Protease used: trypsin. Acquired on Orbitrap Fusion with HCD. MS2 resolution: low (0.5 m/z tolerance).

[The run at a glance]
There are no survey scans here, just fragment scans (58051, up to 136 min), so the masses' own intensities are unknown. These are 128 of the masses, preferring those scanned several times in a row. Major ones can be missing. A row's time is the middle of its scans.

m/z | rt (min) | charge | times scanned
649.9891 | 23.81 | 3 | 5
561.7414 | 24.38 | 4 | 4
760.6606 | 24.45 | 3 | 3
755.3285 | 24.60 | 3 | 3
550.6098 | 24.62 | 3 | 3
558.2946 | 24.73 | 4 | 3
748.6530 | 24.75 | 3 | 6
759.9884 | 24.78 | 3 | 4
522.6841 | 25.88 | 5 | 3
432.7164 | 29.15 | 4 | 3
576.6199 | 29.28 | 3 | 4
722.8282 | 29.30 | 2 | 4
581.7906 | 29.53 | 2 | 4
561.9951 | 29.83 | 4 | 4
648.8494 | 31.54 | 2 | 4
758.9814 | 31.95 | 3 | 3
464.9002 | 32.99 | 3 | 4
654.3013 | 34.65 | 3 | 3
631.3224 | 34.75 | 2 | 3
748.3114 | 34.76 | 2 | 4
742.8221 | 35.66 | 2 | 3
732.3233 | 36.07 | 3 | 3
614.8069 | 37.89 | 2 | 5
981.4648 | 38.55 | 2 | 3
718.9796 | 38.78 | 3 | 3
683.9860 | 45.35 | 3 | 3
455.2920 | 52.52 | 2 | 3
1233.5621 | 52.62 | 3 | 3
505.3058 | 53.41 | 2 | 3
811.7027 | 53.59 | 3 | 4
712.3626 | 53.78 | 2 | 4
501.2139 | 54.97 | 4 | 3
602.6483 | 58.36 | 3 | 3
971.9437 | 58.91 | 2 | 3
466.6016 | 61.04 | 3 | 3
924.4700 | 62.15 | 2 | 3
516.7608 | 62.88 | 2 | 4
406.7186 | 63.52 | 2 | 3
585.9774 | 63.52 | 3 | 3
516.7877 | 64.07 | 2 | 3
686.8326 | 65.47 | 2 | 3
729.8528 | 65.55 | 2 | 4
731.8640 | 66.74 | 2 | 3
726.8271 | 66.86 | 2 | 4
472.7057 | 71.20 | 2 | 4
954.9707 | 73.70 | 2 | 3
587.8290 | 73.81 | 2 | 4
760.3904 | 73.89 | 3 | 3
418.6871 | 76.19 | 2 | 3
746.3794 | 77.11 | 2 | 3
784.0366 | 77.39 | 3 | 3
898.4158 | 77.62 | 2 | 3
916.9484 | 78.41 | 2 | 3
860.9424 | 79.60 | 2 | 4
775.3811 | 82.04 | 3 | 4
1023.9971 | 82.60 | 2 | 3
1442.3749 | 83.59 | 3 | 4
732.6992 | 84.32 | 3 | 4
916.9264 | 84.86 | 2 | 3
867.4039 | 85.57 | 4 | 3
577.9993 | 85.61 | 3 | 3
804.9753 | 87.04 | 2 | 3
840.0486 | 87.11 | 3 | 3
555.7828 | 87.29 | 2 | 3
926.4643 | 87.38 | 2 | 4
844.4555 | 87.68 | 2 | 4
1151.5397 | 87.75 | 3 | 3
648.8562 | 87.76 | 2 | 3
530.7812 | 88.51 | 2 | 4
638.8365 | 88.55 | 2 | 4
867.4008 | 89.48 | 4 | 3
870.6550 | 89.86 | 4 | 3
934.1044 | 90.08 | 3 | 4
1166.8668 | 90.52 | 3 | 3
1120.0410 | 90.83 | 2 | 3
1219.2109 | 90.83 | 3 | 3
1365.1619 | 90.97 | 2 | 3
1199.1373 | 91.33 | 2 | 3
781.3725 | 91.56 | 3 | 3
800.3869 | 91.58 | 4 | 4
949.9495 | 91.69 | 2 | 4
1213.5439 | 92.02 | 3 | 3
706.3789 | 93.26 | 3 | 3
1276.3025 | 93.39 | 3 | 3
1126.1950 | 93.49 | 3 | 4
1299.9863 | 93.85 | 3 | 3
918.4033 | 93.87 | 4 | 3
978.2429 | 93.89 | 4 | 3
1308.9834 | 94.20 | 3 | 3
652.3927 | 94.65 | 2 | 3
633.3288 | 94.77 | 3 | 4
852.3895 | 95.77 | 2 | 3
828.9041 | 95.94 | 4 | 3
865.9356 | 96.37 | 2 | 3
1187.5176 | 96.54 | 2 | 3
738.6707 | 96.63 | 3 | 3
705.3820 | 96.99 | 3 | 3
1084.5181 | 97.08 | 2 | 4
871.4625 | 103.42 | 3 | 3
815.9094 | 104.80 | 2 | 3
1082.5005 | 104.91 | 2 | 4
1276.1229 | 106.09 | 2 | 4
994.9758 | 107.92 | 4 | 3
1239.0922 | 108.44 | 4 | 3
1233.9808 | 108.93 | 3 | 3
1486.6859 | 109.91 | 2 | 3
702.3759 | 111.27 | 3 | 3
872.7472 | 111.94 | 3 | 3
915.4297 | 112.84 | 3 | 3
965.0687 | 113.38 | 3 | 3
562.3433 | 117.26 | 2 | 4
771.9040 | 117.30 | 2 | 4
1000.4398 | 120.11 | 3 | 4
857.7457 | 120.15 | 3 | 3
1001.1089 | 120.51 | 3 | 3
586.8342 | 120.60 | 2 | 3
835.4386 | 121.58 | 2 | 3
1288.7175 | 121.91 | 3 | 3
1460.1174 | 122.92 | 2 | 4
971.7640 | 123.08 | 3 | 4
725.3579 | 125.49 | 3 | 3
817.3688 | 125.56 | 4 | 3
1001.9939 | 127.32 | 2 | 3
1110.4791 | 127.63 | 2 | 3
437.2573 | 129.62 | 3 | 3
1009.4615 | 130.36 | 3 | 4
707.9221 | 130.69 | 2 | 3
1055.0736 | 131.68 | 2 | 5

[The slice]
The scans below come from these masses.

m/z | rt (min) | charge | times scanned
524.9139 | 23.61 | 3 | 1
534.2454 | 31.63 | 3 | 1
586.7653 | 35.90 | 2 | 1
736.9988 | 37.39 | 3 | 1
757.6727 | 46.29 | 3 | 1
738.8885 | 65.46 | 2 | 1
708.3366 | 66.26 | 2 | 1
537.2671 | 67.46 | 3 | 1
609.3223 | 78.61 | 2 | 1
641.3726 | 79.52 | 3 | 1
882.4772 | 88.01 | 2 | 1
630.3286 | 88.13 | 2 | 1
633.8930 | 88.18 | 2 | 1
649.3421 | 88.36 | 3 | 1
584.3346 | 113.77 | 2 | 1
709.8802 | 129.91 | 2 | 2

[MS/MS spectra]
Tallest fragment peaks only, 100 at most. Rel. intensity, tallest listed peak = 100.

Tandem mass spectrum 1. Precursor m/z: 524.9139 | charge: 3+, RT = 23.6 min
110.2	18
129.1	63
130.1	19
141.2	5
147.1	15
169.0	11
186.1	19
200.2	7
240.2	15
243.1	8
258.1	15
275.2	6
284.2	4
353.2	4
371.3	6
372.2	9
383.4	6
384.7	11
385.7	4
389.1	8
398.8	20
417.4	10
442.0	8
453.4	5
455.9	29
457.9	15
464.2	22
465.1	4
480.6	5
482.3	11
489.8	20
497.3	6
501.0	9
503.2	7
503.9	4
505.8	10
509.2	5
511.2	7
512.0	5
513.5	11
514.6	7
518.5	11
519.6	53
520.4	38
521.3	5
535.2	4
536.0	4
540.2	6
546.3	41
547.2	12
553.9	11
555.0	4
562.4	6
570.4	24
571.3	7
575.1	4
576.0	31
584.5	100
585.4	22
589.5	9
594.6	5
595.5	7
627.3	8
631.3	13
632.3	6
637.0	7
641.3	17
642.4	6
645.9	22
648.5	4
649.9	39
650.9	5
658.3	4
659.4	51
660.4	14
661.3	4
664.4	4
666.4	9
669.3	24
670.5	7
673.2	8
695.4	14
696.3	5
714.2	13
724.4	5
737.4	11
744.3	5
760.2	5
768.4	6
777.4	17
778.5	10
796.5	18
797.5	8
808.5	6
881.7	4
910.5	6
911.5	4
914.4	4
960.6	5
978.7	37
Potential peptides:
  RMEELHNQEMQK	very strong, 99%
Labelled peaks: 147.1 y1 | 275.2 y2 | 535.2 y4 | 777.4 y6 | 914.4 y7 | 457.9 y7²⁺ | 417.4 b3 | 546.3 b4 | 659.4 b5 | 796.5 b6 | 398.8 b6²⁺ | 910.5 b7 | 455.9 b7²⁺ | 584.5 b9²⁺ | 649.9 b10²⁺ | 714.2 b11²⁺ | 258.1 y2-NH3 | 631.3 a5 | 129.1 a1 or y1-H2O | 110.2 immonium H | 547.2 b4+i | 660.4 b5+i | 778.5 y6+i | 797.5 b6+i | 911.5 b7+i

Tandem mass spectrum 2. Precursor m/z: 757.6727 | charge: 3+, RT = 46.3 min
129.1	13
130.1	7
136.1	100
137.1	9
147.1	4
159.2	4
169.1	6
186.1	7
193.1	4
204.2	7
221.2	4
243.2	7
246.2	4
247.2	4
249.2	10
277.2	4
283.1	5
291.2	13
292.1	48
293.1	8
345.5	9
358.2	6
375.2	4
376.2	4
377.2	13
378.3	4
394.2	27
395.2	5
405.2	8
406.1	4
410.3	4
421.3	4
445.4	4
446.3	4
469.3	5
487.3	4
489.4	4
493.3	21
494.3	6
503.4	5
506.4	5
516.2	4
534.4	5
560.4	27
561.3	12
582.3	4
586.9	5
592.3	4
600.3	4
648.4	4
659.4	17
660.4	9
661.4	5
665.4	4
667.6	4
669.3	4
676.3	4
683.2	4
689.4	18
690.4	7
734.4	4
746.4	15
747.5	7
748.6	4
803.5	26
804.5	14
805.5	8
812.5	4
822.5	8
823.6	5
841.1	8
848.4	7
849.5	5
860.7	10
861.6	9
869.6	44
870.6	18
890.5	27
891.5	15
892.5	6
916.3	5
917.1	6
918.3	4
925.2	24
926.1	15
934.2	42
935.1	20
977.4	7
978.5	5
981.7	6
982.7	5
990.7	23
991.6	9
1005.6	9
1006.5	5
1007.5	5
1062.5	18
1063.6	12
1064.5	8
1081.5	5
Potential peptides:
  AGYLEGGKDSCQGDSGGPVVCSGK	strong, 90%
Labelled peaks: 147.1 y1 | 204.2 y2 | 291.2 y3 | 394.2 y4 | 493.3 y5 | 592.3 y6 | 689.4 y7 | 345.5 y7²⁺ | 746.4 y8 | 803.5 y9 | 890.5 y10 | 1005.6 y11 | 1062.5 y12 | 812.5 y17²⁺ | 841.1 y18²⁺ | 869.6 y19²⁺ | 934.2 y20²⁺ | 990.7 y21²⁺ | 129.1 b2 | 292.1 b3 | 405.2 b4 | 534.4 b5 | 648.4 b7 | 1081.5 b11 | 186.1 y2-H2O | 376.2 y4-H2O | 860.7 y19-H2O²⁺ | 925.2 y20-H2O²⁺ | 377.2 y4-NH3 or a4 | 136.1 immonium Y | 395.2 y4+i | 494.3 y5+i | 690.4 y7+i | 747.5 y8+i | 804.5 y9+i | 1006.5 y11+i

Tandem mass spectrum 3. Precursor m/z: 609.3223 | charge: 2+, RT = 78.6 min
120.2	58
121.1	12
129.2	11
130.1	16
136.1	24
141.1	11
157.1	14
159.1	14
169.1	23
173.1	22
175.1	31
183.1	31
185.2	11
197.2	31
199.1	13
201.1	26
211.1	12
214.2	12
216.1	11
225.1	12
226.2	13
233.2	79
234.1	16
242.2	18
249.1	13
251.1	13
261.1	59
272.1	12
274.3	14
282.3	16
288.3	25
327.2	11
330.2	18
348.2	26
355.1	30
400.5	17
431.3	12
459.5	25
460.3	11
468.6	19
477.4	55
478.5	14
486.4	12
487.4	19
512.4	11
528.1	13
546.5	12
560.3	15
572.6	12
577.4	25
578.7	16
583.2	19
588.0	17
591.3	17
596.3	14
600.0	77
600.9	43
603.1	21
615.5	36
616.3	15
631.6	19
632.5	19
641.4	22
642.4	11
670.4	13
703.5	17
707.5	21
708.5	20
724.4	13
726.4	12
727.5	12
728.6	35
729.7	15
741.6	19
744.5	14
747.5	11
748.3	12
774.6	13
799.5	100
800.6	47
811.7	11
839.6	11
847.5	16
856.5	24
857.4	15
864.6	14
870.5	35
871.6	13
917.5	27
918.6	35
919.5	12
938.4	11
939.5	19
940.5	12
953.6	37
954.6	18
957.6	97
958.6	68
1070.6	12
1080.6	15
Potential peptides:
  M[Oxidation]LSAPVWEIR	very strong, 99%
Labelled peaks: 175.1 y1 | 288.3 y2 | 799.5 y6 | 870.5 y7 | 957.6 y8 | 1070.6 y9 | 261.1 b2 | 348.2 b3 | 615.5 b6 | 157.1 y1-H2O | 939.5 y8-H2O | 330.2 b3-H2O | 120.2 a1 | 233.2 a2 | 600.0 precursor-H2O²⁺ | 159.1 immonium W | 616.3 b6+i | 800.6 y6+i | 871.6 y7+i | 958.6 y8+i

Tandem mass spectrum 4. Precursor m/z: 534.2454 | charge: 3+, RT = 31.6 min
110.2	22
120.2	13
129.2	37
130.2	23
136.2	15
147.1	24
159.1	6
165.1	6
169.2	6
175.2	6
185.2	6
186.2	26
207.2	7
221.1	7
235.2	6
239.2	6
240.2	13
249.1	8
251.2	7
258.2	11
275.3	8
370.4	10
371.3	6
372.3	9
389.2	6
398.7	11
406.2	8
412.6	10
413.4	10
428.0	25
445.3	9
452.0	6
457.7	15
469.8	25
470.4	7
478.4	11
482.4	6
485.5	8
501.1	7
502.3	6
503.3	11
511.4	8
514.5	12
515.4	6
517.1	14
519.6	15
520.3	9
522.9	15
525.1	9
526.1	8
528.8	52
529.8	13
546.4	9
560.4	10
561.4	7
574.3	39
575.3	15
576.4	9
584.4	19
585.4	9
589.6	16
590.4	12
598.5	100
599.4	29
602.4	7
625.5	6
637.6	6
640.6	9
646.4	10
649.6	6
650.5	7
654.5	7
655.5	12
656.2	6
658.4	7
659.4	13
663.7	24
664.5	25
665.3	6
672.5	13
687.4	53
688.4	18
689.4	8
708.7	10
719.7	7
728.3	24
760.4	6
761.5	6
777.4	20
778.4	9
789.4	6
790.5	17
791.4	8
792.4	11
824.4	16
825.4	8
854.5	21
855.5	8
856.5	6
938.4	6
Against scan 1, this peptide measures about 27.99 Da heavier. Recurring here: scan 1's y1, y2, y6 and y7²⁺. Shifted by that mass, divided by the ion's charge: scan 1's b3 to 445.3, b4 to 574.3, b5 to 687.4, b6 to 824.4, b6²⁺ to 412.6.
Potential peptides:
  [Formyl]-RMEELHNQEMQK	strong, 85%
  other	very weak, 15%
Labelled peaks: 147.1 y1 | 275.3 y2 | 406.2 y3 | 777.4 y6 | 457.7 y7²⁺ | 514.5 y8²⁺ | 185.2 b1 | 445.3 b3 | 574.3 b4 | 687.4 b5 | 824.4 b6 | 412.6 b6²⁺ | 938.4 b7 | 469.8 b7²⁺ | 598.5 b9²⁺ | 129.2 y1-H2O | 258.2 y2-NH3 | 646.4 y5-NH3 | 110.2 immonium H | 575.3 b4+i | 688.4 b5+i | 778.4 y6+i | 825.4 b6+i

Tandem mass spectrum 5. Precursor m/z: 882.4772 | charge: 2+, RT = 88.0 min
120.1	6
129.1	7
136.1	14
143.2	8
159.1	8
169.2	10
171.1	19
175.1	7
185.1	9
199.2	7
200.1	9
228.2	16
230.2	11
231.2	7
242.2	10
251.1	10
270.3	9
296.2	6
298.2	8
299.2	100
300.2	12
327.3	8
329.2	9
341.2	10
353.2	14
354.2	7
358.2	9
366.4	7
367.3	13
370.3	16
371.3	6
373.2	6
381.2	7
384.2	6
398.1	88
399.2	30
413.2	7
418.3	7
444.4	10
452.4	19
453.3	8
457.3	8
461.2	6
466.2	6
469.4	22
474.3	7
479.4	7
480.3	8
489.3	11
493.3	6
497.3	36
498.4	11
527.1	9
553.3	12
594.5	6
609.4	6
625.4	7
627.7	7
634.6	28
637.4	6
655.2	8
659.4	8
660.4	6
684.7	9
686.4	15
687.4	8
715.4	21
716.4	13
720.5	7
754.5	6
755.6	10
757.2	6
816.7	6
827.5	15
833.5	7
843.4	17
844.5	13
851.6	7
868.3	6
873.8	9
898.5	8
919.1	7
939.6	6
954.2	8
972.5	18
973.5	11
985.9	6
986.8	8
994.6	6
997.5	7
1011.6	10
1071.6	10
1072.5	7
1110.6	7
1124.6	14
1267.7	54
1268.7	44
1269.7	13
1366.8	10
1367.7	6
Potential peptides:
  GLQVVPVVEQPEAGWR	very strong, 99%
Labelled peaks: 175.1 y1 | 418.3 y3 | 489.3 y4 | 715.4 y6 | 843.4 y7 | 972.5 y8 | 1071.6 y9 | 1267.7 y11 | 634.6 y11²⁺ | 1366.8 y12 | 171.1 b2 | 299.2 b3 | 398.1 b4 | 497.3 b5 | 594.5 b6 | 381.2 b4-NH3 | 479.4 b5-H2O | 480.3 b5-NH3 | 143.2 a2 | 370.3 a4 | 469.4 a5 | 873.8 precursor-H2O²⁺ | 159.1 immonium W | 399.2 b4+i | 498.4 b5+i | 716.4 y6+i | 973.5 y8+i | 1072.5 y9+i | 1268.7 y11+i | 1367.7 y12+i

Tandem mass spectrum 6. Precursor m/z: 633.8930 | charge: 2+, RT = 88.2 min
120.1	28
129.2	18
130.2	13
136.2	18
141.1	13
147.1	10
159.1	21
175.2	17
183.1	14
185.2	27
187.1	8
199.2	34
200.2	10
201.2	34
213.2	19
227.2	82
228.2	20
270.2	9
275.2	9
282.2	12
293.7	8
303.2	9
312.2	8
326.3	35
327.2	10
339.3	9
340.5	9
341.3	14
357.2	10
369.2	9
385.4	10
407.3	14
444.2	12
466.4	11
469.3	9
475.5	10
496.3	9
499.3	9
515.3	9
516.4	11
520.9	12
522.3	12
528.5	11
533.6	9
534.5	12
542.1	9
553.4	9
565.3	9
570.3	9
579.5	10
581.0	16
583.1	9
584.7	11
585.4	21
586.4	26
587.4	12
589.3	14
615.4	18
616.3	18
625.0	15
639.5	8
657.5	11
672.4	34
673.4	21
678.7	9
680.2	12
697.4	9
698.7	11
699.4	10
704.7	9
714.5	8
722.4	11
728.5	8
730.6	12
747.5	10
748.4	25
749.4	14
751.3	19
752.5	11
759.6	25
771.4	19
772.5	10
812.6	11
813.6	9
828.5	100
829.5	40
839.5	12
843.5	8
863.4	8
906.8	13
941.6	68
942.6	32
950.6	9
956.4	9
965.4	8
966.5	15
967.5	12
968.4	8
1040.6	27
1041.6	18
Potential peptides:
  LLVLGVSPEIAR	very strong, 99%
Labelled peaks: 175.2 y1 | 585.4 y5 | 672.4 y6 | 771.4 y7 | 828.5 y8 | 941.6 y9 | 1040.6 y10 | 227.2 b2 | 326.3 b3 | 496.3 b5 | 199.2 a2 | 625.0 precursor-H2O²⁺ | 772.5 y7+i | 829.5 y8+i | 942.6 y9+i | 1041.6 y10+i

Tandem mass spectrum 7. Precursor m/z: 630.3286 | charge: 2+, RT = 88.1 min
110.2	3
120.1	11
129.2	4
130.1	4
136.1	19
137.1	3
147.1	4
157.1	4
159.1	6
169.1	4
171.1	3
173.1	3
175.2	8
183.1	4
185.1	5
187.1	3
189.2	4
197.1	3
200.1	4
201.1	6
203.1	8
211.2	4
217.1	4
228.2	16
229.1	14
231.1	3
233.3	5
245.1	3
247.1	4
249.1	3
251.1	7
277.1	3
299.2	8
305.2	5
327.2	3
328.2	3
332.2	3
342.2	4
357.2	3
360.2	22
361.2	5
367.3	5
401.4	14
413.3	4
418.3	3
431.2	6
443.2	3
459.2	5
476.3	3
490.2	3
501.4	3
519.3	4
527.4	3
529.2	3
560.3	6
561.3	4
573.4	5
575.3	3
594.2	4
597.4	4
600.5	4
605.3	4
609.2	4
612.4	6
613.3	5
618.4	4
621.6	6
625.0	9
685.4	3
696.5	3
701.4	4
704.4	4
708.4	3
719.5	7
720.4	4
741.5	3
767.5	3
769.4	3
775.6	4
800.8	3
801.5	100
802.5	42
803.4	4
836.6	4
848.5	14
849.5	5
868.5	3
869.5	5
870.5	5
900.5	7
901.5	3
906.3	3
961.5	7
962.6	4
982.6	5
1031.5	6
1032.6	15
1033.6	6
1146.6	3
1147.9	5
Potential peptides:
  LDMVPVECVVR	strong, 90%
Labelled peaks: 175.2 y1 | 476.3 y4 | 605.3 y5 | 704.4 y6 | 801.5 y7 | 401.4 y7²⁺ | 900.5 y8 | 1031.5 y9 | 1146.6 y10 | 229.1 b2 | 360.2 b3 | 157.1 y1-H2O | 211.2 b2-H2O | 342.2 b3-H2O | 869.5 b8-H2O | 201.1 a2 | 332.2 a3 | 431.2 a4 | 361.2 b3+i | 802.5 y7+i | 901.5 y8+i

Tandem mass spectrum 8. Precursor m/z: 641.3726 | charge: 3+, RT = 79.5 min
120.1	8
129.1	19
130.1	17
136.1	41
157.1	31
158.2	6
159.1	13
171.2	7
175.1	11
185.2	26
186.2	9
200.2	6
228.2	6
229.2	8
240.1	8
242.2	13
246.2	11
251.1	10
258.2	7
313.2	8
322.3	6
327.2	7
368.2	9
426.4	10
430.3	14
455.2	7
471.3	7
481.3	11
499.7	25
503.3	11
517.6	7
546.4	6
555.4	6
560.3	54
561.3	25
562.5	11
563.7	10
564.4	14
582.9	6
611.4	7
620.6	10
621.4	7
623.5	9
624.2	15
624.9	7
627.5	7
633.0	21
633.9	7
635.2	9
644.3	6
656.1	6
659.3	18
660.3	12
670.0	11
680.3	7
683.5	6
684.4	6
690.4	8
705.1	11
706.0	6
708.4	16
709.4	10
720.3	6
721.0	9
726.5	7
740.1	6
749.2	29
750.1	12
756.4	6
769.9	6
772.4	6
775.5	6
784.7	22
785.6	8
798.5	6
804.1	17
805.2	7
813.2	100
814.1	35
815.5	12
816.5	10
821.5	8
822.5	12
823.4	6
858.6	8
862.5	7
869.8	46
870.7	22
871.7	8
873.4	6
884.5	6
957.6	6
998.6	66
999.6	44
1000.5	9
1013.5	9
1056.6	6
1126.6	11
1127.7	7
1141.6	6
Potential peptides:
  ALIGAGTVLKPEQVDALAR	very strong, 99%
Labelled peaks: 175.1 y1 | 246.2 y2 | 430.3 y4 | 644.3 y6 | 772.4 y7 | 998.6 y9 | 1126.6 y10 | 620.6 y11²⁺ | 670.0 y12²⁺ | 749.2 y14²⁺ | 784.7 y15²⁺ | 813.2 y16²⁺ | 869.8 y17²⁺ | 185.2 b2 | 426.4 b5 | 683.5 b8 | 228.2 y2-H2O | 229.2 y2-NH3 | 884.5 y8-NH3 | 157.1 a2 or y1-H2O | 499.7 y9²⁺ or y14³⁺ | 999.6 y9+i | 1127.7 y10+i

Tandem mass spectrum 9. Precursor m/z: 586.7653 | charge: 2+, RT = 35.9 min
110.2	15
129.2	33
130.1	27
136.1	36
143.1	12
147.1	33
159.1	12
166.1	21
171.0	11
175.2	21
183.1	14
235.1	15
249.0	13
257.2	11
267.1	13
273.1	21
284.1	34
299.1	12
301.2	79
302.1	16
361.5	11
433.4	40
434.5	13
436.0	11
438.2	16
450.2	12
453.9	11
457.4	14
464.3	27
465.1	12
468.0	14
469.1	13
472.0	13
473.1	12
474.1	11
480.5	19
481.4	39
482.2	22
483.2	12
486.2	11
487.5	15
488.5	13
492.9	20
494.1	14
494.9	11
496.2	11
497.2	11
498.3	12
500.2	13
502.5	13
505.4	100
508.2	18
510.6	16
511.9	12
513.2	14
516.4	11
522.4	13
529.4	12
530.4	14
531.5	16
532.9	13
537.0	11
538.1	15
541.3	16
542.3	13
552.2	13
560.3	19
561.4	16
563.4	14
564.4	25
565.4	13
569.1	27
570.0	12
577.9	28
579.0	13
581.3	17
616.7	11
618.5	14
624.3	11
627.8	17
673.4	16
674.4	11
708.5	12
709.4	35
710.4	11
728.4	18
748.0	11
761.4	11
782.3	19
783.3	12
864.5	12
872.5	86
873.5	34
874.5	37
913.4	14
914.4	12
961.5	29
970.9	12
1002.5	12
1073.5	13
Potential peptides:
  YHYTNCMIK	strong, 90%
Labelled peaks: 147.1 y1 | 709.4 y6 | 872.5 y7 | 505.4 y8²⁺ | 301.2 b2 | 464.3 b3 | 782.3 b6 | 913.4 b7 | 129.2 y1-H2O | 273.1 a2 | 577.9 precursor-H2O²⁺ | 110.2 immonium H | 710.4 y6+i | 783.3 b6+i | 873.5 y7+i

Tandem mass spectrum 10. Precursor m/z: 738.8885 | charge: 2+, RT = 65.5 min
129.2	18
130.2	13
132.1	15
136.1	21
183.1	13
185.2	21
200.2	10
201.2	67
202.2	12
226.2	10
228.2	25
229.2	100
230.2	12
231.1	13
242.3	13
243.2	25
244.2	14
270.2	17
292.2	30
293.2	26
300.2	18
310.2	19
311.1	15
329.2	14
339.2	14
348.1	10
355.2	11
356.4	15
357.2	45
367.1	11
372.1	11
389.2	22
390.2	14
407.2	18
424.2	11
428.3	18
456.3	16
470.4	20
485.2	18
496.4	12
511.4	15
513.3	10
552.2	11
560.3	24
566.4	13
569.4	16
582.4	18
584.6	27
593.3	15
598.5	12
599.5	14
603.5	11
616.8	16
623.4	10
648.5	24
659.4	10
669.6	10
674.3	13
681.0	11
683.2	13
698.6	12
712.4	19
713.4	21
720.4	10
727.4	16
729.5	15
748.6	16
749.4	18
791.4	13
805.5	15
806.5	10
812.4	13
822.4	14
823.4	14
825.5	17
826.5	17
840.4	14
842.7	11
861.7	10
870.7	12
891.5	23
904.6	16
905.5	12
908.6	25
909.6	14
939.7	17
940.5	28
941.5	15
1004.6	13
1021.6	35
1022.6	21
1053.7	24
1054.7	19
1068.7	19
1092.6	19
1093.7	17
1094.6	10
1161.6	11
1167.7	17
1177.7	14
Potential peptides:
  VEAGVIKDQLNQY	very strong, 99%
Labelled peaks: 310.2 y2 | 424.2 y3 | 908.6 y7 | 1021.6 y8 | 511.4 y8²⁺ | 1177.7 y10 | 229.2 b2 | 300.2 b3 | 357.2 b4 | 456.3 b5 | 569.4 b6 | 812.4 b8 | 940.5 b9 | 1053.7 b10 | 1167.7 b11 | 292.2 y2-H2O | 407.2 y3-NH3 | 891.5 y7-NH3 | 1004.6 y8-NH3 | 339.2 b4-H2O | 201.2 a2 | 428.3 a5 | 136.1 immonium Y | 909.6 y7+i | 941.5 b9+i | 1022.6 y8+i | 1054.7 b10+i

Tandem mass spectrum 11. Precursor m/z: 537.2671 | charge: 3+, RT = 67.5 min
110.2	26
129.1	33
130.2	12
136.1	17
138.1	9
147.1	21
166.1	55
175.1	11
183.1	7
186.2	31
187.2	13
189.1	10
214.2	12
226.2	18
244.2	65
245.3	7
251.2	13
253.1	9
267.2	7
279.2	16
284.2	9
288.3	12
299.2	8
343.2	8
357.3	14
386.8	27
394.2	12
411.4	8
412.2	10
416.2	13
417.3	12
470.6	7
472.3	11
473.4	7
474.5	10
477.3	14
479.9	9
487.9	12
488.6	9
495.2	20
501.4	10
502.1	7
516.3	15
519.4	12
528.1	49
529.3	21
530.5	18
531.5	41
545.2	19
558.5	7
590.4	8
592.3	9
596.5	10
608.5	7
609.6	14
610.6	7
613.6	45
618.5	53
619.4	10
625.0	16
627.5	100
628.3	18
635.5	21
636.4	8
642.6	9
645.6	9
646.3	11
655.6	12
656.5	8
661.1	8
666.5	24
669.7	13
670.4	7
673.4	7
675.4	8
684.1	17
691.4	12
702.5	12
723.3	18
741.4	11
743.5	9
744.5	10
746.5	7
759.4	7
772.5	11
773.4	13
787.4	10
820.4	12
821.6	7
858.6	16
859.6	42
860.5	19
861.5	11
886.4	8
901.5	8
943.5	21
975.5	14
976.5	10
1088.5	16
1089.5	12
Potential peptides:
  [Formyl]-HLDTLTEHYDIPK	strong, 85%
  other	very weak, 15%
Labelled peaks: 147.1 y1 | 244.2 y2 | 357.3 y3 | 472.3 y4 | 635.5 y5 | 772.5 y6 | 386.8 y6²⁺ | 901.5 y7 | 558.5 y9²⁺ | 666.5 y11²⁺ | 166.1 b1 | 279.2 b2 | 394.2 b3 | 495.2 b4 | 975.5 b8 | 627.5 b10²⁺ | 684.1 b11²⁺ | 129.1 y1-H2O | 226.2 y2-H2O | 590.4 b5-H2O | 691.4 b6-H2O | 820.4 b7-H2O | 618.5 b10-H2O²⁺ | 138.1 a1 | 251.2 a2 | 723.3 y12²⁺ or b12-H2O²⁺ | 531.5 precursor-H2O³⁺ | 110.2 immonium H | 136.1 immonium Y | 636.4 y5+i | 821.6 b7-H2O+i | 976.5 b8+i

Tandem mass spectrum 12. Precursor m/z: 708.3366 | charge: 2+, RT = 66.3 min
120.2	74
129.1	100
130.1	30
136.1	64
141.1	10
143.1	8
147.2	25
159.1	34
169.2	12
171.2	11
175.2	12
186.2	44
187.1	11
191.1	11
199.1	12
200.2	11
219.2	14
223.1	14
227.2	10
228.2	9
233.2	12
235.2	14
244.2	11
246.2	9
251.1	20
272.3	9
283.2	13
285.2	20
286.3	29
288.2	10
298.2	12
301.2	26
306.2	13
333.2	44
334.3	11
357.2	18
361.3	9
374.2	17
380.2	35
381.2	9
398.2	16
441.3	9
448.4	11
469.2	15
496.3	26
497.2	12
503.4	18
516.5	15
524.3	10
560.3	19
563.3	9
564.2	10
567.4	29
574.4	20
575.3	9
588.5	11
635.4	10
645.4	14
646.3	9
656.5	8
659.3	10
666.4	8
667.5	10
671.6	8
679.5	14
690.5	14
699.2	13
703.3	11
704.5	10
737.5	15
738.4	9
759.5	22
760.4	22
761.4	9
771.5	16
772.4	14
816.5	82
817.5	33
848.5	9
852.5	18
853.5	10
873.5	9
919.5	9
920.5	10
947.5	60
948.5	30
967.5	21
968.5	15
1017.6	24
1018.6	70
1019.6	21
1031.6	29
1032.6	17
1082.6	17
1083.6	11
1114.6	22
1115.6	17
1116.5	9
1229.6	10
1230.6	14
Potential peptides:
  YSFAMGNAAENIK	very strong, 99%
Labelled peaks: 147.2 y1 | 374.2 y3 | 503.4 y4 | 574.4 y5 | 645.4 y6 | 759.5 y7 | 816.5 y8 | 947.5 y9 | 1018.6 y10 | 251.1 b2 | 398.2 b3 | 469.2 b4 | 129.1 y1-H2O | 233.2 b2-H2O | 223.1 a2 | 441.3 a4 | 380.2 b3-H2O or y7²⁺ | 120.2 immonium F | 575.3 y5+i | 817.5 y8+i | 948.5 y9+i | 1019.6 y10+i

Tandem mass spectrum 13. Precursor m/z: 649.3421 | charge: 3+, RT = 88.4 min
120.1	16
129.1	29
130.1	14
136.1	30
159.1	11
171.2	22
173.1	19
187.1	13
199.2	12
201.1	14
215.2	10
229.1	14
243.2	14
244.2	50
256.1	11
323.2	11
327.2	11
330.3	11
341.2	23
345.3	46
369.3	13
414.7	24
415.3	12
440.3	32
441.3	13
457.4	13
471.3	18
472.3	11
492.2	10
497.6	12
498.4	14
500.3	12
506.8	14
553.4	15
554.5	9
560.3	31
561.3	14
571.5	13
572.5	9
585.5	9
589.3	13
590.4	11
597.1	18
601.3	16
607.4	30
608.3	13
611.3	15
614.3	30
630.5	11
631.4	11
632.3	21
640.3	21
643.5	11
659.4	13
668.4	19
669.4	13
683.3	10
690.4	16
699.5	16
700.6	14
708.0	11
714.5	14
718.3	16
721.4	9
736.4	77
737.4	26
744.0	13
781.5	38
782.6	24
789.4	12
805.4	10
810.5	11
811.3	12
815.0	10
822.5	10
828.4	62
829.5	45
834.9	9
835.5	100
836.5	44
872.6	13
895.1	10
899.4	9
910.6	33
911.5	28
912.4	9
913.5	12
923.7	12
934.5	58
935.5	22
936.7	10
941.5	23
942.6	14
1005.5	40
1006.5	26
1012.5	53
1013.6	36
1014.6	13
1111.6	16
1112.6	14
Potential peptides:
  VKDDLQELAVVES[Formyl]FPTK	strong, 90%
Labelled peaks: 345.3 y3 | 607.4 y5 | 736.4 y6 | 835.5 y7 | 934.5 y8 | 1005.5 y9 | 560.3 y10²⁺ | 699.5 b6 | 828.4 b7 | 941.5 b8 | 471.3 b8²⁺ | 1012.5 b9 | 506.8 b9²⁺ | 1111.6 b10 | 129.1 y1-H2O | 327.2 y3-H2O | 718.3 y6-H2O | 440.3 b4-H2O | 120.1 immonium F | 441.3 b4-H2O+i | 608.3 y5+i | 737.4 y6+i | 836.5 y7+i | 935.5 y8+i | 942.6 b8+i | 1006.5 y9+i | 1013.6 b9+i

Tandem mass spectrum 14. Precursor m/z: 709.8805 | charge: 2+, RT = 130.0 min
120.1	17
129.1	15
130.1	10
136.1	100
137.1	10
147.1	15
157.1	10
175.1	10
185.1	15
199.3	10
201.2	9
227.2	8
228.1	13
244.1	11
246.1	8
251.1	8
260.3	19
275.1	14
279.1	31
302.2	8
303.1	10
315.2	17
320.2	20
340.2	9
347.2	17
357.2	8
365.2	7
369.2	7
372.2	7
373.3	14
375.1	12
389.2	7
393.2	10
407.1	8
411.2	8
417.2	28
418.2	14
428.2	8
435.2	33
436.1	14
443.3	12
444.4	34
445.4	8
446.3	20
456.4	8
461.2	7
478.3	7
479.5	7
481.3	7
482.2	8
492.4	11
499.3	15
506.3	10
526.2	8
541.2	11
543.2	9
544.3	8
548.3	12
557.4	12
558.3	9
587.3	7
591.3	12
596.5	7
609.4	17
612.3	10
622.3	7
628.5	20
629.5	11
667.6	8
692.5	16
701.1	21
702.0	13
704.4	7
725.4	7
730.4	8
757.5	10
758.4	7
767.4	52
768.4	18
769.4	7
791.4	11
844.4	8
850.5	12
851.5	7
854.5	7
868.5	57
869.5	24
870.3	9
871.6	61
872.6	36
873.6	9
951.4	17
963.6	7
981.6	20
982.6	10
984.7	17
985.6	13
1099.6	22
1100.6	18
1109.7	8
Potential peptides:
  [Formyl]-QYDINEAIALLK	strong, 85%
  other	very weak, 15%
Labelled peaks: 147.1 y1 | 260.3 y2 | 373.3 y3 | 444.4 y4 | 557.4 y5 | 628.5 y6 | 757.5 y7 | 871.6 y8 | 984.7 y9 | 1099.6 y10 | 157.1 b1 | 320.2 b2 | 435.2 b3 | 548.3 b4 | 791.4 b6 | 854.5 y8-NH3 | 302.2 b2-H2O | 303.1 b2-NH3 | 417.2 b3-H2O | 844.4 b7-H2O | 407.1 a3 | 129.1 a1 or y1-H2O | 701.1 precursor-H2O²⁺ | 136.1 immonium Y | 445.4 y4+i | 629.5 y6+i | 872.6 y8+i | 985.6 y9+i | 1100.6 y10+i

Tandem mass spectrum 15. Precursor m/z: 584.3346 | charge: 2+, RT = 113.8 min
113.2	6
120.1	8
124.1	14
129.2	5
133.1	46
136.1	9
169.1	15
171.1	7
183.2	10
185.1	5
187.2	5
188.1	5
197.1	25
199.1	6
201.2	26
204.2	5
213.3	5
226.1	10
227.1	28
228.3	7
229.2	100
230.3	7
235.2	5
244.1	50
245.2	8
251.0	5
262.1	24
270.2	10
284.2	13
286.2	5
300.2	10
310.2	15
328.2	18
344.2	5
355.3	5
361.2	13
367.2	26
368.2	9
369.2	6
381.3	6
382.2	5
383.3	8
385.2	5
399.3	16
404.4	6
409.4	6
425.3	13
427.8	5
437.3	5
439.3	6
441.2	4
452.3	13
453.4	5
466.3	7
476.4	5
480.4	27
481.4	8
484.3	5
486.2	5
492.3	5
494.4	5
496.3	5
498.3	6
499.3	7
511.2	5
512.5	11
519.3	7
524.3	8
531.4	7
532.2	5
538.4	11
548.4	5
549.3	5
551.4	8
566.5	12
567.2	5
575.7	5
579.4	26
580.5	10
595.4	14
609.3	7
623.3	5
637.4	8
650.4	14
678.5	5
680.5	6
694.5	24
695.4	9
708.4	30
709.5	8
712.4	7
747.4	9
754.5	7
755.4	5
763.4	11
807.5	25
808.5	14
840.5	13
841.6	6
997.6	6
Potential peptides:
  VEVPVLGIVEN	very strong, 99%
Labelled peaks: 133.1 y1 | 262.1 y2 | 361.2 y3 | 531.4 y5 | 840.5 y8 | 229.2 b2 | 328.2 b3 | 425.3 b4 | 524.3 b5 | 637.4 b6 | 694.5 b7 | 807.5 b8 | 244.1 y2-H2O | 344.2 y3-NH3 | 310.2 b3-H2O | 201.2 a2 | 300.2 a3 | 695.4 b7+i | 808.5 b8+i | 841.6 y8+i

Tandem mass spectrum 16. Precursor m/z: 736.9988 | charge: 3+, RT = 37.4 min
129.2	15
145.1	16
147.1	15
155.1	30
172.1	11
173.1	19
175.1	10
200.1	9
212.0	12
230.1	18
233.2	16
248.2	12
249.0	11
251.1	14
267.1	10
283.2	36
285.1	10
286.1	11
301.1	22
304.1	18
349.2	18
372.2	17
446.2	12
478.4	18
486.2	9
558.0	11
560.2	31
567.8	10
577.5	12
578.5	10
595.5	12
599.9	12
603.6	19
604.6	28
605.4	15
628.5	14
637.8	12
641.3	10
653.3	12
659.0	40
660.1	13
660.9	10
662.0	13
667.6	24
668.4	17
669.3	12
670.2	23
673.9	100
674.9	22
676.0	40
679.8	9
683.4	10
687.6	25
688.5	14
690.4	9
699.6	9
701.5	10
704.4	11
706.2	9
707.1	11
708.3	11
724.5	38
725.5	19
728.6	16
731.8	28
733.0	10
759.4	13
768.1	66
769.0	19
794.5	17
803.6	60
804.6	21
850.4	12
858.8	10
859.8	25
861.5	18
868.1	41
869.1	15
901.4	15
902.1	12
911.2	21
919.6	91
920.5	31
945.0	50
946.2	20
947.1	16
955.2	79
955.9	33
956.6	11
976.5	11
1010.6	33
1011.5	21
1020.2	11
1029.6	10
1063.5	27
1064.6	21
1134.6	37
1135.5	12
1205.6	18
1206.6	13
Potential peptides:
  ATQACEASNQAASDHFVETTK	strong, 90%
Labelled peaks: 147.1 y1 | 248.2 y2 | 349.2 y3 | 478.4 y4 | 577.5 y5 | 861.5 y7 | 976.5 y8 | 1063.5 y9 | 1134.6 y10 | 567.8 y10²⁺ | 1205.6 y11 | 603.6 y11²⁺ | 667.6 y12²⁺ | 768.1 y14²⁺ | 803.6 y15²⁺ | 868.1 y16²⁺ | 919.6 y17²⁺ | 955.2 y18²⁺ | 173.1 b2 | 301.1 b3 | 372.2 b4 | 129.2 y1-H2O | 155.1 b2-H2O | 283.2 b3-H2O | 145.1 a2 | 724.5 y13²⁺ or y6 | 1064.6 y9+i | 1135.5 y10+i | 1206.6 y11+i

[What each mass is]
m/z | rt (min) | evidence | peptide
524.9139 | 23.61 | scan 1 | RMEELHNQEMQK
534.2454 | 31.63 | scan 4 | [Formyl]-RMEELHNQEMQK
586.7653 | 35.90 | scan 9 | YHYTNCMIK
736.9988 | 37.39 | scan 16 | ATQACEASNQAASDHFVETTK
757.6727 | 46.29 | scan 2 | AGYLEGGKDSCQGDSGGPVVCSGK
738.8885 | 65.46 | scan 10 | VEAGVIKDQLNQY
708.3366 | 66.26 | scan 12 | YSFAMGNAAENIK
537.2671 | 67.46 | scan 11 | [Formyl]-HLDTLTEHYDIPK
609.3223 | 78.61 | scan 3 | M[Oxidation]LSAPVWEIR
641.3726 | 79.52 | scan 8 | ALIGAGTVLKPEQVDALAR
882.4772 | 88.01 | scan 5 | GLQVVPVVEQPEAGWR
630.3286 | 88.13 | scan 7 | LDMVPVECVVR
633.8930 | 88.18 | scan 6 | LLVLGVSPEIAR
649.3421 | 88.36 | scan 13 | VKDDLQELAVVES[Formyl]FPTK
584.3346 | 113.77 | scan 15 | VEVPVLGIVEN
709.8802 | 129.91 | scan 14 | [Formyl]-QYDINEAIALLK